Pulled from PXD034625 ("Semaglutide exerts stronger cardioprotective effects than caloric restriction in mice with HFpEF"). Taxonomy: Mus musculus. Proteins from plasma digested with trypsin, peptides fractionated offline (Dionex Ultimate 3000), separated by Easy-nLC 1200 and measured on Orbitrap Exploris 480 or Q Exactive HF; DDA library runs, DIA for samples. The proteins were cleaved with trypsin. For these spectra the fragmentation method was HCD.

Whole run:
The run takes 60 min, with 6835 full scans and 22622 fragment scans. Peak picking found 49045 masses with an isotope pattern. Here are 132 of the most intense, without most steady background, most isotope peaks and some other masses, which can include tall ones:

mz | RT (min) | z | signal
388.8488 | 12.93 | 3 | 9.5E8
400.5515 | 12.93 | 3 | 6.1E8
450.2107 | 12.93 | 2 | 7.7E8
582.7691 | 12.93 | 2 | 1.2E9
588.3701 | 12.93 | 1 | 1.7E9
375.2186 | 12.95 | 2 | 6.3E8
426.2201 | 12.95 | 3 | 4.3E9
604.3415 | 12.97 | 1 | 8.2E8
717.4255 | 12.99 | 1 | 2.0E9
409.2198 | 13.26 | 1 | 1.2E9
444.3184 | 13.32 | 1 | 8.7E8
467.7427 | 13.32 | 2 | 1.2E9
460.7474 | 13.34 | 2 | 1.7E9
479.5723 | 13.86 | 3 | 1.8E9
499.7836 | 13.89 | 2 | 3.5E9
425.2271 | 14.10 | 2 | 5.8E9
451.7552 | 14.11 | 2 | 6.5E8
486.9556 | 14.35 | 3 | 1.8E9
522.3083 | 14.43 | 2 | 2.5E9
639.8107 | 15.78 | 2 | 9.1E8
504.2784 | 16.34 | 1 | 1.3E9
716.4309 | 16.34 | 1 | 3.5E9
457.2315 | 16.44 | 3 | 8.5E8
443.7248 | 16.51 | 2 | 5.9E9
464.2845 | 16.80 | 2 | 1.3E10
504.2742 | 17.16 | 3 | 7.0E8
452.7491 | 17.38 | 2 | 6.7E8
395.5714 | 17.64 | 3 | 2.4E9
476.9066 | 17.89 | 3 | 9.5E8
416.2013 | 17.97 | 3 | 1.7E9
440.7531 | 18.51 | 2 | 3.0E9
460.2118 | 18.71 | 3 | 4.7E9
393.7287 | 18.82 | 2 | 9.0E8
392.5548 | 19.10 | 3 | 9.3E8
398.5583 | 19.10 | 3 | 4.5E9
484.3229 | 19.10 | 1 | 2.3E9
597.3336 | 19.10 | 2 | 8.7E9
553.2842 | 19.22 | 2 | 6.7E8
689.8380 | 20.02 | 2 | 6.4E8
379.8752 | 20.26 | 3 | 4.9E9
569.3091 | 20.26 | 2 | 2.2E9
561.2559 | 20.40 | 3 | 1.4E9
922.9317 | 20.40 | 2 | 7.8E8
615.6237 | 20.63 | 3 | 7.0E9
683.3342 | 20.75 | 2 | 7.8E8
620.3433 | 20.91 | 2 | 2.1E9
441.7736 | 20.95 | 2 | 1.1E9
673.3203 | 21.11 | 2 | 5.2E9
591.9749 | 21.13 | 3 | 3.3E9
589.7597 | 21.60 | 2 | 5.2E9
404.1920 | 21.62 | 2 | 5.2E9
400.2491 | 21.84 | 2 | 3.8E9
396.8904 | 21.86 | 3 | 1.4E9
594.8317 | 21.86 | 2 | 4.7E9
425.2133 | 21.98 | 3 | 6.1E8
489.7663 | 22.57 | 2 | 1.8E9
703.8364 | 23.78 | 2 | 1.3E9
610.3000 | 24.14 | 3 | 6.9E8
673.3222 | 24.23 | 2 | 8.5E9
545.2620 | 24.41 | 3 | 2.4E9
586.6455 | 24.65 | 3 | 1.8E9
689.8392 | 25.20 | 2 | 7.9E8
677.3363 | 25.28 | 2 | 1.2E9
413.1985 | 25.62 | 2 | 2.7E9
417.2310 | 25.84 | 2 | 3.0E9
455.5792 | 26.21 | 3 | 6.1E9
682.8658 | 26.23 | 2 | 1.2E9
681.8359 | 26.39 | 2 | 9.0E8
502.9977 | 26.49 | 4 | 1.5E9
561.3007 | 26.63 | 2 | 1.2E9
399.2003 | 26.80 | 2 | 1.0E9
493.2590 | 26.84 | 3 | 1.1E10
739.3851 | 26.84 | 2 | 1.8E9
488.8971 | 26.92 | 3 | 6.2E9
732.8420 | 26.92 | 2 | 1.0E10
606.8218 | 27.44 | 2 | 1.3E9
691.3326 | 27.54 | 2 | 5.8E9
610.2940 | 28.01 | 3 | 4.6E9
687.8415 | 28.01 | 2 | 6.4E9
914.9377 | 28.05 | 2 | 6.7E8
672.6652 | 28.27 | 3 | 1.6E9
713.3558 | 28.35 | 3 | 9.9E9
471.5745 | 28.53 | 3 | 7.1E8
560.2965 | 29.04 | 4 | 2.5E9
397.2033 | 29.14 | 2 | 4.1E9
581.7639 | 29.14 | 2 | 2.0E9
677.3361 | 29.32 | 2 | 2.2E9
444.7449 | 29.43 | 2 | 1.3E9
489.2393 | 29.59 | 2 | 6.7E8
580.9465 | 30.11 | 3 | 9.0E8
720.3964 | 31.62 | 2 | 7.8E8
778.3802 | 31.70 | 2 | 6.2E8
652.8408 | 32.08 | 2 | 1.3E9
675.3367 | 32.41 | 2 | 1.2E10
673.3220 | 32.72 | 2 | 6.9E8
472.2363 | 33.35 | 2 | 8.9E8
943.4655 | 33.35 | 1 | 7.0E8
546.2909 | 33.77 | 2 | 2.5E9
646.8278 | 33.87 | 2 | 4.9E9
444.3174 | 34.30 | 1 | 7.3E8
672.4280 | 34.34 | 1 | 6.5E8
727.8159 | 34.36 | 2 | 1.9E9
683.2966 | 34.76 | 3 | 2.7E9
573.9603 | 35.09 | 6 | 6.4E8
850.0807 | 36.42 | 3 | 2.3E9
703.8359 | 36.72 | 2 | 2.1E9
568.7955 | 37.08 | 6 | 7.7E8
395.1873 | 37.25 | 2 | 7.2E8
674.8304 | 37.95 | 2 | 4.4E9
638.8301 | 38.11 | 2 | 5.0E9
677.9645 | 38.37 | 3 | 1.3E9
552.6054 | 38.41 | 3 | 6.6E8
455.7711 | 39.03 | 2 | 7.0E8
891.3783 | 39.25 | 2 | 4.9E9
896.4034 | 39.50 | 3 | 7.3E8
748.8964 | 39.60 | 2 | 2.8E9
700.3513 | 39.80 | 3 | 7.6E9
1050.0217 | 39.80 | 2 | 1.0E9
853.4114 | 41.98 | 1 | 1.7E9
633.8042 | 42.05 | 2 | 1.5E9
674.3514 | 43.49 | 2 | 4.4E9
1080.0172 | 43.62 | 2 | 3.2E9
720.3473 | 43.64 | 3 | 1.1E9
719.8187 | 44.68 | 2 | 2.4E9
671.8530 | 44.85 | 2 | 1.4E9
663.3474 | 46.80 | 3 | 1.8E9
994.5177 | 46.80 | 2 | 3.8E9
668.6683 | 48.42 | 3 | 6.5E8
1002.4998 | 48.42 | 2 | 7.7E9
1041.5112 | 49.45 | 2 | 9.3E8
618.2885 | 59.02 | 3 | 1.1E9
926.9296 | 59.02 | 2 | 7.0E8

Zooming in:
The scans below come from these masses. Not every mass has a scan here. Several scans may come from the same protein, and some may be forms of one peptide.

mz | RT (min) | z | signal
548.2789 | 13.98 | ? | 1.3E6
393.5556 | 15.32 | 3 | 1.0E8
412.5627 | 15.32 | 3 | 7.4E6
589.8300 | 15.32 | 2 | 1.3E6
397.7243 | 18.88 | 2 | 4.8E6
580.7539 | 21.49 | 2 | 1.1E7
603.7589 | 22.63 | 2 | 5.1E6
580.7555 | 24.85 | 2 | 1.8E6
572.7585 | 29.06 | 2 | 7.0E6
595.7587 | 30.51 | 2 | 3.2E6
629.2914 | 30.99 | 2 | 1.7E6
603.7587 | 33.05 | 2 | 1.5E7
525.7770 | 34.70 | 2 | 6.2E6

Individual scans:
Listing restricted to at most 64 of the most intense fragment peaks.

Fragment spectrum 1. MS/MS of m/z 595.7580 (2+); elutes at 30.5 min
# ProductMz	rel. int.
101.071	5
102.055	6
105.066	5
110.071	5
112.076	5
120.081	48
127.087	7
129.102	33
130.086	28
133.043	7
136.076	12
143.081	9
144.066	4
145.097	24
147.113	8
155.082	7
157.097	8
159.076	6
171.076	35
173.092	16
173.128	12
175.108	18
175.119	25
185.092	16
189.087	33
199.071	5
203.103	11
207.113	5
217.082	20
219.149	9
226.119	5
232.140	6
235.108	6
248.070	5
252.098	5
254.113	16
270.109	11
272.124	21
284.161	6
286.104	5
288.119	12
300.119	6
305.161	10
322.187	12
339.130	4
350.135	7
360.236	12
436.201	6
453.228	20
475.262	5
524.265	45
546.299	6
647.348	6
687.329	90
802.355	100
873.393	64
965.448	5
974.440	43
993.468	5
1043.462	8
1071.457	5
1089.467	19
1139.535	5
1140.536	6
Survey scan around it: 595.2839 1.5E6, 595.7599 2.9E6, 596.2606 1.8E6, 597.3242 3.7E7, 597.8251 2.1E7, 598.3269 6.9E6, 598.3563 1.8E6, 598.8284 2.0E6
Proposed sequence: TS[+27.9949]TADYAMFR (likely); alternatively [+27.9949]-TSTADYAMFR (unlikely)
These differ only in where the modification sits.
Source protein: Fibrinogen gamma chain (Fgg, Q8VCM7)
Interpreted peaks for the leading candidate: 175.119 (y1), 322.187 (y2), 453.228 (y3), 524.265 (y4), 687.329 (y5), 802.355 (y6), 873.393 (y7), 974.440 (y8), 1089.467 (y9), 217.082 (b2), 305.161 (y2-NH3), 436.201 (y3-NH3), 1071.457 (y9-H2O), 199.071 (b2-H2O), 300.119 (b3-H2O), 189.087 (a2), 145.097 (int. TA-CO), 155.082 (int. TA-H2O), 173.092 (int. TA), 207.113 (int. YA-CO), 235.108 (int. YA), 270.109 (int. S[+27.9949]TA-H2O), 288.119 (int. S[+27.9949]TA), 350.135 (int. ADY), 120.081 (imm(F)), 136.076 (imm(Y))

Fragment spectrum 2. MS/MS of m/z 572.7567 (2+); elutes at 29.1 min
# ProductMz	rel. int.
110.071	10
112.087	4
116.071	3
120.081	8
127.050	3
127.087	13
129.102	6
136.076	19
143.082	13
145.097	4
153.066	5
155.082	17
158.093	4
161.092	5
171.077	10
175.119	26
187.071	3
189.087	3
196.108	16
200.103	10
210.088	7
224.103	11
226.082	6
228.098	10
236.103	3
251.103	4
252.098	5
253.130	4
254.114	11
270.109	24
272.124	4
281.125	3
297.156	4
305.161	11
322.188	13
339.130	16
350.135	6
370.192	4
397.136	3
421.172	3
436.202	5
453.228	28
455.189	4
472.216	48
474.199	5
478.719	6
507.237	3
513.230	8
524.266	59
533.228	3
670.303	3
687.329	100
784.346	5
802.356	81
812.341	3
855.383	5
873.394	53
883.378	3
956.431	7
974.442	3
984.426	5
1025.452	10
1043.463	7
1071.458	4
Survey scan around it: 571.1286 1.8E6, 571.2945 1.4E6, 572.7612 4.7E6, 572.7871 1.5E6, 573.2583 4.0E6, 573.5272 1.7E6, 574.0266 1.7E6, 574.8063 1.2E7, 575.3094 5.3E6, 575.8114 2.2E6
Proposed sequence: TST[-18.0106]ADYAMFR (possible); alternatively TS[-18.0106]TADYAMFR (possible)
These differ only in where the modification sits.
Source protein: Fibrinogen gamma chain (Fgg, Q8VCM7)
Interpreted peaks for the leading candidate: 175.119 (y1), 322.188 (y2), 453.228 (y3), 524.266 (y4), 687.329 (y5), 802.356 (y6), 873.394 (y7), 956.431 (y8), 478.719 (y8^2+), 1043.463 (y9), 189.087 (b2), 272.124 (b3), 158.093 (y1-NH3), 305.161 (y2-NH3), 436.202 (y3-NH3), 507.237 (y4-NH3), 670.303 (y5-NH3), 784.346 (y6-H2O), 855.383 (y7-H2O), 1025.452 (y9-H2O), 513.230 (y9-H2O^2+), 171.077 (b2-H2O), 254.114 (b3-H2O), 161.092 (a2), 127.087 (int. T[-18.0106]A-CO), 155.082 (int. T[-18.0106]A), 187.071 (int. AD), 252.098 (int. T[-18.0106]AD-H2O), 270.109 (int. T[-18.0106]AD), 350.135 (int. ADY), 421.172 (int. ADYA), 112.087 (imm(R-NH3)), 120.081 (imm(F)), 136.076 (imm(Y))

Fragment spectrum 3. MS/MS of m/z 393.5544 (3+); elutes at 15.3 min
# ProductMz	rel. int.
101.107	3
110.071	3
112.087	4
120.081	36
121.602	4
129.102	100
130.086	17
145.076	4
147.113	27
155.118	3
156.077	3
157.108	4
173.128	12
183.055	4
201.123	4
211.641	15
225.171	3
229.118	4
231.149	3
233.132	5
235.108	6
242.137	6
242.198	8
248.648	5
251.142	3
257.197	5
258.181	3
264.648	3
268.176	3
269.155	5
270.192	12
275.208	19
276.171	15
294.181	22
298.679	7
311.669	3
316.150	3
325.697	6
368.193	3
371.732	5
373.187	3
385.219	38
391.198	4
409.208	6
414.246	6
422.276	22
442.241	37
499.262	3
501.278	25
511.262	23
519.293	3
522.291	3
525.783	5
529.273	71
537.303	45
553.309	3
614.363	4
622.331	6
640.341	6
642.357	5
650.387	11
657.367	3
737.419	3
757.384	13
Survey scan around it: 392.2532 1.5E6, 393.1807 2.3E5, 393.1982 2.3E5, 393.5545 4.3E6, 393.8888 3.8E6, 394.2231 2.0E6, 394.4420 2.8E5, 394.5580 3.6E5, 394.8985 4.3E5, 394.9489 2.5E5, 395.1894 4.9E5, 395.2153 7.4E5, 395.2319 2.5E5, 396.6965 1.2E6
Proposed sequence: RIDGSLDFKK (confident)
Source protein: Fibrinogen gamma chain (Fgg, Q8VCM7)
Interpreted peaks: 147.113 (y1), 275.208 (y2), 422.276 (y3), 211.641 (y3^2+), 537.303 (y4), 269.155 (y4^2+), 650.387 (y5), 325.697 (y5^2+), 737.419 (y6), 270.192 (b2), 385.219 (b3), 442.241 (b4), 529.273 (b5), 642.357 (b6), 757.384 (b7), 129.102 (y1-H2O), 130.086 (y1-NH3), 257.197 (y2-H2O), 258.181 (y2-NH3), 519.293 (y4-H2O), 368.193 (b3-NH3), 511.262 (b5-H2O), 242.198 (a2), 414.246 (a4), 501.278 (a5), 614.363 (a6), 173.128 (int. SL-CO), 201.123 (int. SL), 229.118 (int. ID), 276.171 (int. FK), 316.150 (int. SLD), 391.198 (int. DFK), 101.107 (imm(K)), 112.087 (imm(R-NH3)), 120.081 (imm(F))

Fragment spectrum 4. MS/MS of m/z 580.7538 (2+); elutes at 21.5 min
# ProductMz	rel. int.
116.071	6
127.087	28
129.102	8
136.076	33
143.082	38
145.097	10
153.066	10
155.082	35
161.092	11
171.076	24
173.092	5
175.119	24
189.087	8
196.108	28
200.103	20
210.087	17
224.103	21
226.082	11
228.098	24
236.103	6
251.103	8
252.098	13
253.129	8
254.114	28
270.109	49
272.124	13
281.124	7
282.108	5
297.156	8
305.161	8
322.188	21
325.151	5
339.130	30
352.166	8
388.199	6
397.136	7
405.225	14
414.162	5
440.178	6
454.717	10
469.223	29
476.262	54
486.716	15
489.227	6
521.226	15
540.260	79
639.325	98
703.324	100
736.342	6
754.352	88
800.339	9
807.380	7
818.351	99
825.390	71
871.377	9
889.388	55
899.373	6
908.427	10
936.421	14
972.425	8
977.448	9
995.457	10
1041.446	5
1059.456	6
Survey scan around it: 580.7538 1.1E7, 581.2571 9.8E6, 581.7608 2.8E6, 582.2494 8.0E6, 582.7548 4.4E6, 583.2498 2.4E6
Proposed sequence: TST[-18.0106]ADYAM[+15.9949]FR (likely); alternatively TS[-18.0106]TADYAM[+15.9949]FR (unlikely)
These differ only in where the modification sits.
Source protein: Fibrinogen gamma chain (Fgg, Q8VCM7)
Interpreted peaks for the leading candidate: 175.119 (y1), 322.188 (y2), 469.223 (y3), 540.260 (y4), 703.324 (y5), 352.166 (y5^2+), 818.351 (y6), 889.388 (y7), 972.425 (y8), 486.716 (y8^2+), 1059.456 (y9), 189.087 (b2), 272.124 (b3), 305.161 (y2-NH3), 405.225 (y3-CH4SO), 476.262 (y4-CH4SO), 639.325 (y5-CH4SO), 754.352 (y6-CH4SO), 800.339 (y6-H2O), 825.390 (y7-CH4SO), 871.377 (y7-H2O), 908.427 (y8-CH4SO), 454.717 (y8-CH4SO^2+), 995.457 (y9-CH4SO), 1041.446 (y9-H2O), 521.226 (y9-H2O^2+), 171.076 (b2-H2O), 254.114 (b3-H2O), 325.151 (b4-H2O), 440.178 (b5-H2O), 161.092 (a2), 127.087 (int. T[-18.0106]A-CO), 155.082 (int. T[-18.0106]A), 252.098 (int. T[-18.0106]AD-H2O), 270.109 (int. T[-18.0106]AD), 136.076 (imm(Y))

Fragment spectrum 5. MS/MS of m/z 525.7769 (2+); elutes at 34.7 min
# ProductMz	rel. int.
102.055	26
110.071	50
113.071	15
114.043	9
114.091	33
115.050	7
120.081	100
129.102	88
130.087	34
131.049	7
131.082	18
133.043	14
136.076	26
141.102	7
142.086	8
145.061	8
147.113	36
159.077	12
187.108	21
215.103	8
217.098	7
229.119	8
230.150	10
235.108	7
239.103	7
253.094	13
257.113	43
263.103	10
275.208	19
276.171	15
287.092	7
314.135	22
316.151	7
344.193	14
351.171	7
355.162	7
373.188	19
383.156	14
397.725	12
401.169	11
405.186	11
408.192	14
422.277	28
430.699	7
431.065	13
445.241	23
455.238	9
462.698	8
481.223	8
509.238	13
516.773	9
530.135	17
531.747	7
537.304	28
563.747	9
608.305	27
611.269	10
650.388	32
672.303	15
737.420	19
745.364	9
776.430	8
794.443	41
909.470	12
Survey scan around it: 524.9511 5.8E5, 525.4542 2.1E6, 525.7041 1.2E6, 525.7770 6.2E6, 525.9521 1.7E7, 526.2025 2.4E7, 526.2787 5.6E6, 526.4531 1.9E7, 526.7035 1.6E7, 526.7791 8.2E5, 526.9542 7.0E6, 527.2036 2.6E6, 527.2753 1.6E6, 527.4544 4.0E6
Relative to scan 3, this peptide measures about 128.10 Da lighter. The peaks in common include that scan's y1, y2, y3, y4, y5 and y6. Moved by the same mass: scan 3's b2 to 142.086 (b1 here), b3 to 257.113 (b2 here), b4 to 314.135 (b3 here), b5 to 401.169 (b4 here).
Proposed sequence: [+27.9949]-IDGSLDFKK (probable)
Source protein: Fibrinogen gamma chain (Fgg, Q8VCM7)
Interpreted peaks: 147.113 (y1), 275.208 (y2), 422.277 (y3), 537.304 (y4), 650.388 (y5), 737.420 (y6), 794.443 (y7), 397.725 (y7^2+), 909.470 (y8), 455.238 (y8^2+), 142.086 (b1), 257.113 (b2), 314.135 (b3), 401.169 (b4), 129.102 (y1-H2O), 130.087 (y1-NH3), 776.430 (y7-H2O), 239.103 (b2-H2O), 383.156 (b4-H2O), 611.269 (b6-H2O), 114.091 (a1), 229.119 (a2), 516.773 (parent-H2O^2+), 145.061 (int. GS), 235.108 (int. DF-CO), 263.103 (int. DF), 276.171 (int. FK), 316.151 (int. SLD), 120.081 (imm(F))

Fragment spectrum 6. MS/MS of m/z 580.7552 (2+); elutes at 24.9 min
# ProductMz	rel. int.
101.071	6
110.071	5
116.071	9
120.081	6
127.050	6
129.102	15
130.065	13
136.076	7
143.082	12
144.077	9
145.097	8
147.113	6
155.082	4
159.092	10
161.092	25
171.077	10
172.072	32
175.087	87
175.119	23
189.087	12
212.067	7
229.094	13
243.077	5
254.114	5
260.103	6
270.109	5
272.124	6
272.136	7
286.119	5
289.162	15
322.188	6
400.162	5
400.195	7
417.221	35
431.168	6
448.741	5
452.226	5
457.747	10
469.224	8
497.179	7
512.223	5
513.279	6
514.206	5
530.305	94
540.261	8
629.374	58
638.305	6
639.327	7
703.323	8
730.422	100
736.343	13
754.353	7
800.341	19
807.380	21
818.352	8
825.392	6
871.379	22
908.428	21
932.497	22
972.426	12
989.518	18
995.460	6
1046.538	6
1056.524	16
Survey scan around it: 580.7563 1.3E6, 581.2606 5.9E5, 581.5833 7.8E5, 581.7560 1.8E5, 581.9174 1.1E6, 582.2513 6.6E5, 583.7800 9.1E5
Proposed sequence: TSTAD[-18.0106]YAM[+15.9949]FR (probable)
Source protein: Fibrinogen gamma chain (Fgg, Q8VCM7)
Interpreted peaks: 175.119 (y1), 322.188 (y2), 469.224 (y3), 540.261 (y4), 703.323 (y5), 800.341 (y6), 871.379 (y7), 972.426 (y8), 189.087 (b2), 639.327 (y5-CH4SO), 736.343 (y6-CH4SO), 807.380 (y7-CH4SO), 908.428 (y8-CH4SO), 995.460 (y9-CH4SO), 171.077 (b2-H2O), 272.124 (b3-H2O), 161.092 (a2), 120.081 (imm(F)), 136.076 (imm(Y))

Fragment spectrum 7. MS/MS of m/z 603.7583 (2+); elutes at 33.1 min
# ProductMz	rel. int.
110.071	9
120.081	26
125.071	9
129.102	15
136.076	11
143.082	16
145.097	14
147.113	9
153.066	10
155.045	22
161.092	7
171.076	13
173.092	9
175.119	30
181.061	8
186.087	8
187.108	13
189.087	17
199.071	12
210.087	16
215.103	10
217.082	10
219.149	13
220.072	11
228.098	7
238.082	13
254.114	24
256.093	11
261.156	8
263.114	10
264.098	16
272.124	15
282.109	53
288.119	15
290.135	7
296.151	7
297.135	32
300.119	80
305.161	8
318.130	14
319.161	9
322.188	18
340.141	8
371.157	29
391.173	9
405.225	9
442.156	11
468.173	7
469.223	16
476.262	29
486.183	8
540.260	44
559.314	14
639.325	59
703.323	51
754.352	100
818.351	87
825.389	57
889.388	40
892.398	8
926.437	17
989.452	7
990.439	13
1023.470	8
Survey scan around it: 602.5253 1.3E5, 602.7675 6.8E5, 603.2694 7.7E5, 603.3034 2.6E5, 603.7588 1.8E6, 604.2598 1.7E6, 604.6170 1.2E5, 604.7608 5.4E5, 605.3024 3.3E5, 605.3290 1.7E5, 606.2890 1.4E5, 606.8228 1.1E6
Compared with scan 6, this peptide measures about 46.01 Da heavier. The peaks in common include scan 6's y1, y2, y3, y4 and y5.
Proposed sequence: [+27.9949]-TSTADYAM[+15.9949]FR (likely); alternatively TS[+27.9949]TADYAM[+15.9949]FR (unlikely)
These differ only in where the modification sits.
Source protein: Fibrinogen gamma chain (Fgg, Q8VCM7)
Interpreted peaks for the leading candidate: 175.119 (y1), 322.188 (y2), 469.223 (y3), 540.260 (y4), 703.323 (y5), 818.351 (y6), 889.388 (y7), 990.439 (y8), 217.082 (b2), 318.130 (b3), 305.161 (y2-NH3), 405.225 (y3-CH4SO), 476.262 (y4-CH4SO), 639.325 (y5-CH4SO), 754.352 (y6-CH4SO), 825.389 (y7-CH4SO), 926.437 (y8-CH4SO), 199.071 (b2-H2O), 300.119 (b3-H2O), 371.157 (b4-H2O), 486.183 (b5-H2O), 189.087 (a2), 290.135 (a3), 145.097 (int. TA-CO), 173.092 (int. TA), 288.119 (int. TAD), 120.081 (imm(F)), 136.076 (imm(Y))

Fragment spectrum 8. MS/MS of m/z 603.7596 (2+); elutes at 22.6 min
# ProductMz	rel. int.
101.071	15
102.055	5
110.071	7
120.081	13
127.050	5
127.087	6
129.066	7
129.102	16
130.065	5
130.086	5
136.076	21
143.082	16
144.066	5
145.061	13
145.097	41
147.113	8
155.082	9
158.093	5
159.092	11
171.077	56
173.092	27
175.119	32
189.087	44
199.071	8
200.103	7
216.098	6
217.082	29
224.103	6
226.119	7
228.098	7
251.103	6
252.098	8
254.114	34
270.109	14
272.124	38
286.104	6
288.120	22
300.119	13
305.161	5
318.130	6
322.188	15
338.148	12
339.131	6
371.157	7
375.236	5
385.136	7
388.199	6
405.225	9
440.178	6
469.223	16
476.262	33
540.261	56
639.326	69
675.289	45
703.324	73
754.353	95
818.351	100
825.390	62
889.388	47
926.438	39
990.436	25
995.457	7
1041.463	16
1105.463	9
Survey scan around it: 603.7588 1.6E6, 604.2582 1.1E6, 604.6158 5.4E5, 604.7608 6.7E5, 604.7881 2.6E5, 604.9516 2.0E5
Against scan 6, the neutral mass is about 46.01 Da heavier. Recurring here: scan 6's y1, y2, y3, y4 and y5.
Proposed sequence: TS[+27.9949]TADYAM[+15.9949]FR (likely); alternatively [+27.9949]-TSTADYAM[+15.9949]FR (unlikely)
These differ only in where the modification sits.
Source protein: Fibrinogen gamma chain (Fgg, Q8VCM7)
Interpreted peaks for the leading candidate: 175.119 (y1), 322.188 (y2), 469.223 (y3), 540.261 (y4), 703.324 (y5), 818.351 (y6), 889.388 (y7), 990.436 (y8), 1105.463 (y9), 217.082 (b2), 318.130 (b3), 158.093 (y1-NH3), 305.161 (y2-NH3), 405.225 (y3-CH4SO), 476.262 (y4-CH4SO), 639.326 (y5-CH4SO), 754.353 (y6-CH4SO), 825.390 (y7-CH4SO), 926.438 (y8-CH4SO), 1041.463 (y9-CH4SO), 199.071 (b2-H2O), 300.119 (b3-H2O), 371.157 (b4-H2O), 189.087 (a2), 270.109 (int. S[+27.9949]TA-H2O), 288.120 (int. S[+27.9949]TA), 120.081 (imm(F)), 136.076 (imm(Y))

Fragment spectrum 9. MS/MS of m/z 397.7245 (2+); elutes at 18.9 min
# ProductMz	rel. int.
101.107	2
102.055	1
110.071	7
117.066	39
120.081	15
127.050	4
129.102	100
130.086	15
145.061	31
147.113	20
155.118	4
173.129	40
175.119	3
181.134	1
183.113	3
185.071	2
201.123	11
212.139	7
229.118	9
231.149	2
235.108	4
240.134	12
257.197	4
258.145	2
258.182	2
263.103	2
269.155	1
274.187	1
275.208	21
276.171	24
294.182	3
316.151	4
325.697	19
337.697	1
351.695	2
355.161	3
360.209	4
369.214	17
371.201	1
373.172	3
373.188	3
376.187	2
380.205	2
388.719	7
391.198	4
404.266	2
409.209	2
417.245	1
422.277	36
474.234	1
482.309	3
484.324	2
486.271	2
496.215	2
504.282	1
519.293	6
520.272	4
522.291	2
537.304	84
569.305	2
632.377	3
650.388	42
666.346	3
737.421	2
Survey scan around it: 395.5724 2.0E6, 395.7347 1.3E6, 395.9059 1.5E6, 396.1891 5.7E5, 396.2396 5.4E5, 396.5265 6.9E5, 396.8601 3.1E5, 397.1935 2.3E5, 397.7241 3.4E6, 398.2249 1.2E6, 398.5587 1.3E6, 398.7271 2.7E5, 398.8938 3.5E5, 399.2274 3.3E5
Relative to scan 3, this peptide measures about 384.21 Da lighter. Shared peaks include scan 3's y1, y2, y3, y4, y4^2+, y5, y5^2+ and y6. Moved by the same mass: that scan's b5 to 145.061 (b2 here), b6 to 258.145 (b3 here), b7 to 373.172 (b4 here).
Proposed sequence: GSLDFKK (confident)
Source protein: Fibrinogen gamma chain (Fgg, Q8VCM7)
Interpreted peaks: 147.113 (y1), 275.208 (y2), 422.277 (y3), 537.304 (y4), 269.155 (y4^2+), 650.388 (y5), 325.697 (y5^2+), 737.421 (y6), 369.214 (y6^2+), 145.061 (b2), 258.145 (b3), 373.172 (b4), 129.102 (y1-H2O), 130.086 (y1-NH3), 257.197 (y2-H2O), 258.182 (y2-NH3), 404.266 (y3-H2O), 519.293 (y4-H2O), 520.272 (y4-NH3), 632.377 (y5-H2O), 360.209 (y6-H2O^2+), 127.050 (b2-H2O), 240.134 (b3-H2O), 355.161 (b4-H2O), 117.066 (a2), 388.719 (parent-H2O^2+), 173.129 (int. SL-CO), 183.113 (int. SL-H2O), 201.123 (int. SL), 229.118 (int. LD), 235.108 (int. DF-CO), 263.103 (int. DF), 276.171 (int. FK), 316.151 (int. SLD), 376.187 (int. LDF), 391.198 (int. DFK), 504.282 (int. LDFK), 101.107 (imm(K)), 120.081 (imm(F))

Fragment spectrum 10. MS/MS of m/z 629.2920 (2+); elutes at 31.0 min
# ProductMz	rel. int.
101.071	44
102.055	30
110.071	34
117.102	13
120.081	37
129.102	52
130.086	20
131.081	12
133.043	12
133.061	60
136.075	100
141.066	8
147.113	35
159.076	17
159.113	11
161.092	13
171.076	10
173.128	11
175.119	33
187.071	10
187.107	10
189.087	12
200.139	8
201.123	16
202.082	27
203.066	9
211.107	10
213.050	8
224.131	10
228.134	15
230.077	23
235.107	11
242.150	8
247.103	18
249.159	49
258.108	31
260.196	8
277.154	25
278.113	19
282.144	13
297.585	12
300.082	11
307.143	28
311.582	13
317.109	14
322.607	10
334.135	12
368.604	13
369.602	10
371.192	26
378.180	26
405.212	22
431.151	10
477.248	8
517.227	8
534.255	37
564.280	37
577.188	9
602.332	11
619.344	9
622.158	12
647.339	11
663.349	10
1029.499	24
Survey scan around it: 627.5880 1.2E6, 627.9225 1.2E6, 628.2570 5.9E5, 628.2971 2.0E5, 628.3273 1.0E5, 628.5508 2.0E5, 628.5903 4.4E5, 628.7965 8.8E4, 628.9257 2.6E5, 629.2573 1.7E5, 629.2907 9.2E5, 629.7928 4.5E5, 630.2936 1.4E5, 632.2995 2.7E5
Proposed sequence: YLQEIYNSNN (confident)
Source protein: Fibrinogen gamma chain (Fgg, Q8VCM7)
Interpreted peaks: 133.061 (y1), 247.103 (y2), 334.135 (y3), 277.154 (b2), 405.212 (b3), 534.255 (b4), 647.339 (b5), 230.077 (y2-NH3), 317.109 (y3-NH3), 431.151 (y4-NH3), 517.227 (b4-NH3), 249.159 (a2), 619.344 (a5), 371.192 (int. LQE), 101.071 (imm(Q)), 102.055 (imm(E)), 136.075 (imm(Y))

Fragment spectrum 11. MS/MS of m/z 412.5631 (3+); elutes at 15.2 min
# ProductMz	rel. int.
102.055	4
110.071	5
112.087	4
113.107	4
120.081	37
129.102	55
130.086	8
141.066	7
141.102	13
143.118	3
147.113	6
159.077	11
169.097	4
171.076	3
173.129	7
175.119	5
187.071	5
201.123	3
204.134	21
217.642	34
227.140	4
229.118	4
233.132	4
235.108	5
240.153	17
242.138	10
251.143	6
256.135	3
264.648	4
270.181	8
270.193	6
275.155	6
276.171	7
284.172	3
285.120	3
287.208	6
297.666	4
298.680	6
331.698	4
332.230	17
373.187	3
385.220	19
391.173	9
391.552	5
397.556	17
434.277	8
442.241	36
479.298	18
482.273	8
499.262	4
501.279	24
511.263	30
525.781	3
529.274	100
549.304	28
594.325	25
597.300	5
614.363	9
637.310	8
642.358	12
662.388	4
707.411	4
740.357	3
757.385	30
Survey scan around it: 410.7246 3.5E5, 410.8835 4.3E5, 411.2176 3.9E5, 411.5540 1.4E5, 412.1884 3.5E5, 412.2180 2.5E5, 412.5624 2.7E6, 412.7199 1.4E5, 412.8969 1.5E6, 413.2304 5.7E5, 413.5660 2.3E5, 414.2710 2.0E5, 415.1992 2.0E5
Relative to scan 3, this peptide measures about 57.03 Da heavier. The peaks in common include scan 3's b2, b3, b4, b5, b6, b7 and y1. Moved by the same mass, divided by the ion's charge: scan 3's y2 to 332.230, y3 to 479.298, y3^2+ to 240.153, y4 to 594.325, y4^2+ to 297.666.
Proposed sequence: RIDGSLDFK[+57.0215]K (likely)
Source protein: Fibrinogen gamma chain (Fgg, Q8VCM7), if the peptide is right
Interpreted peaks: 147.113 (y1), 332.230 (y2), 479.298 (y3), 240.153 (y3^2+), 594.325 (y4), 297.666 (y4^2+), 707.411 (y5), 270.193 (b2), 385.220 (b3), 442.241 (b4), 529.274 (b5), 642.358 (b6), 757.385 (b7), 129.102 (y1-H2O), 130.086 (y1-NH3), 511.263 (b5-H2O), 256.135 (b5-H2O^2+), 740.357 (b7-NH3), 501.279 (a5), 614.363 (a6), 173.129 (int. SL-CO), 201.123 (int. SL), 229.118 (int. ID), 112.087 (imm(R-NH3)), 120.081 (imm(F))

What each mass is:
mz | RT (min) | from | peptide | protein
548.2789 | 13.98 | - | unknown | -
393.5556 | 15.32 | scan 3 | RIDGSLDFKK | Fgg
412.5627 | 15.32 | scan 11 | RIDGSLDFK[+57.0215]K (uncertain) | Fgg, if the peptide is right
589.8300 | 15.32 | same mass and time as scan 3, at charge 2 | RIDGSLDFKK | Fgg
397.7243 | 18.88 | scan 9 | GSLDFKK | Fgg
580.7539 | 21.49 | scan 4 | TST[-18.0106]ADYAM[+15.9949]FR (site uncertain) | Fgg
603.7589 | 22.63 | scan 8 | TS[+27.9949]TADYAM[+15.9949]FR (site uncertain) | Fgg
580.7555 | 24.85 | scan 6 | TSTAD[-18.0106]YAM[+15.9949]FR | Fgg
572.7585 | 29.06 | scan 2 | TST[-18.0106]ADYAMFR (site uncertain) | Fgg
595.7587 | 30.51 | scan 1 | TS[+27.9949]TADYAMFR (site uncertain) | Fgg
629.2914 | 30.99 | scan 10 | YLQEIYNSNN | Fgg
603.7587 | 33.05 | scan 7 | [+27.9949]-TSTADYAM[+15.9949]FR (site uncertain) | Fgg
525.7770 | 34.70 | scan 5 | [+27.9949]-IDGSLDFKK | Fgg

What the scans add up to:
- Scans 1, 2, 3, 4, 5, 6, 7, 8, 9 and 10: 5 peptides of Fibrinogen gamma chain (Fgg, Q8VCM7). These scans cover residues 134-143, 222-231 and 282-291 of its 436 residues. Scan 11 may belong here too.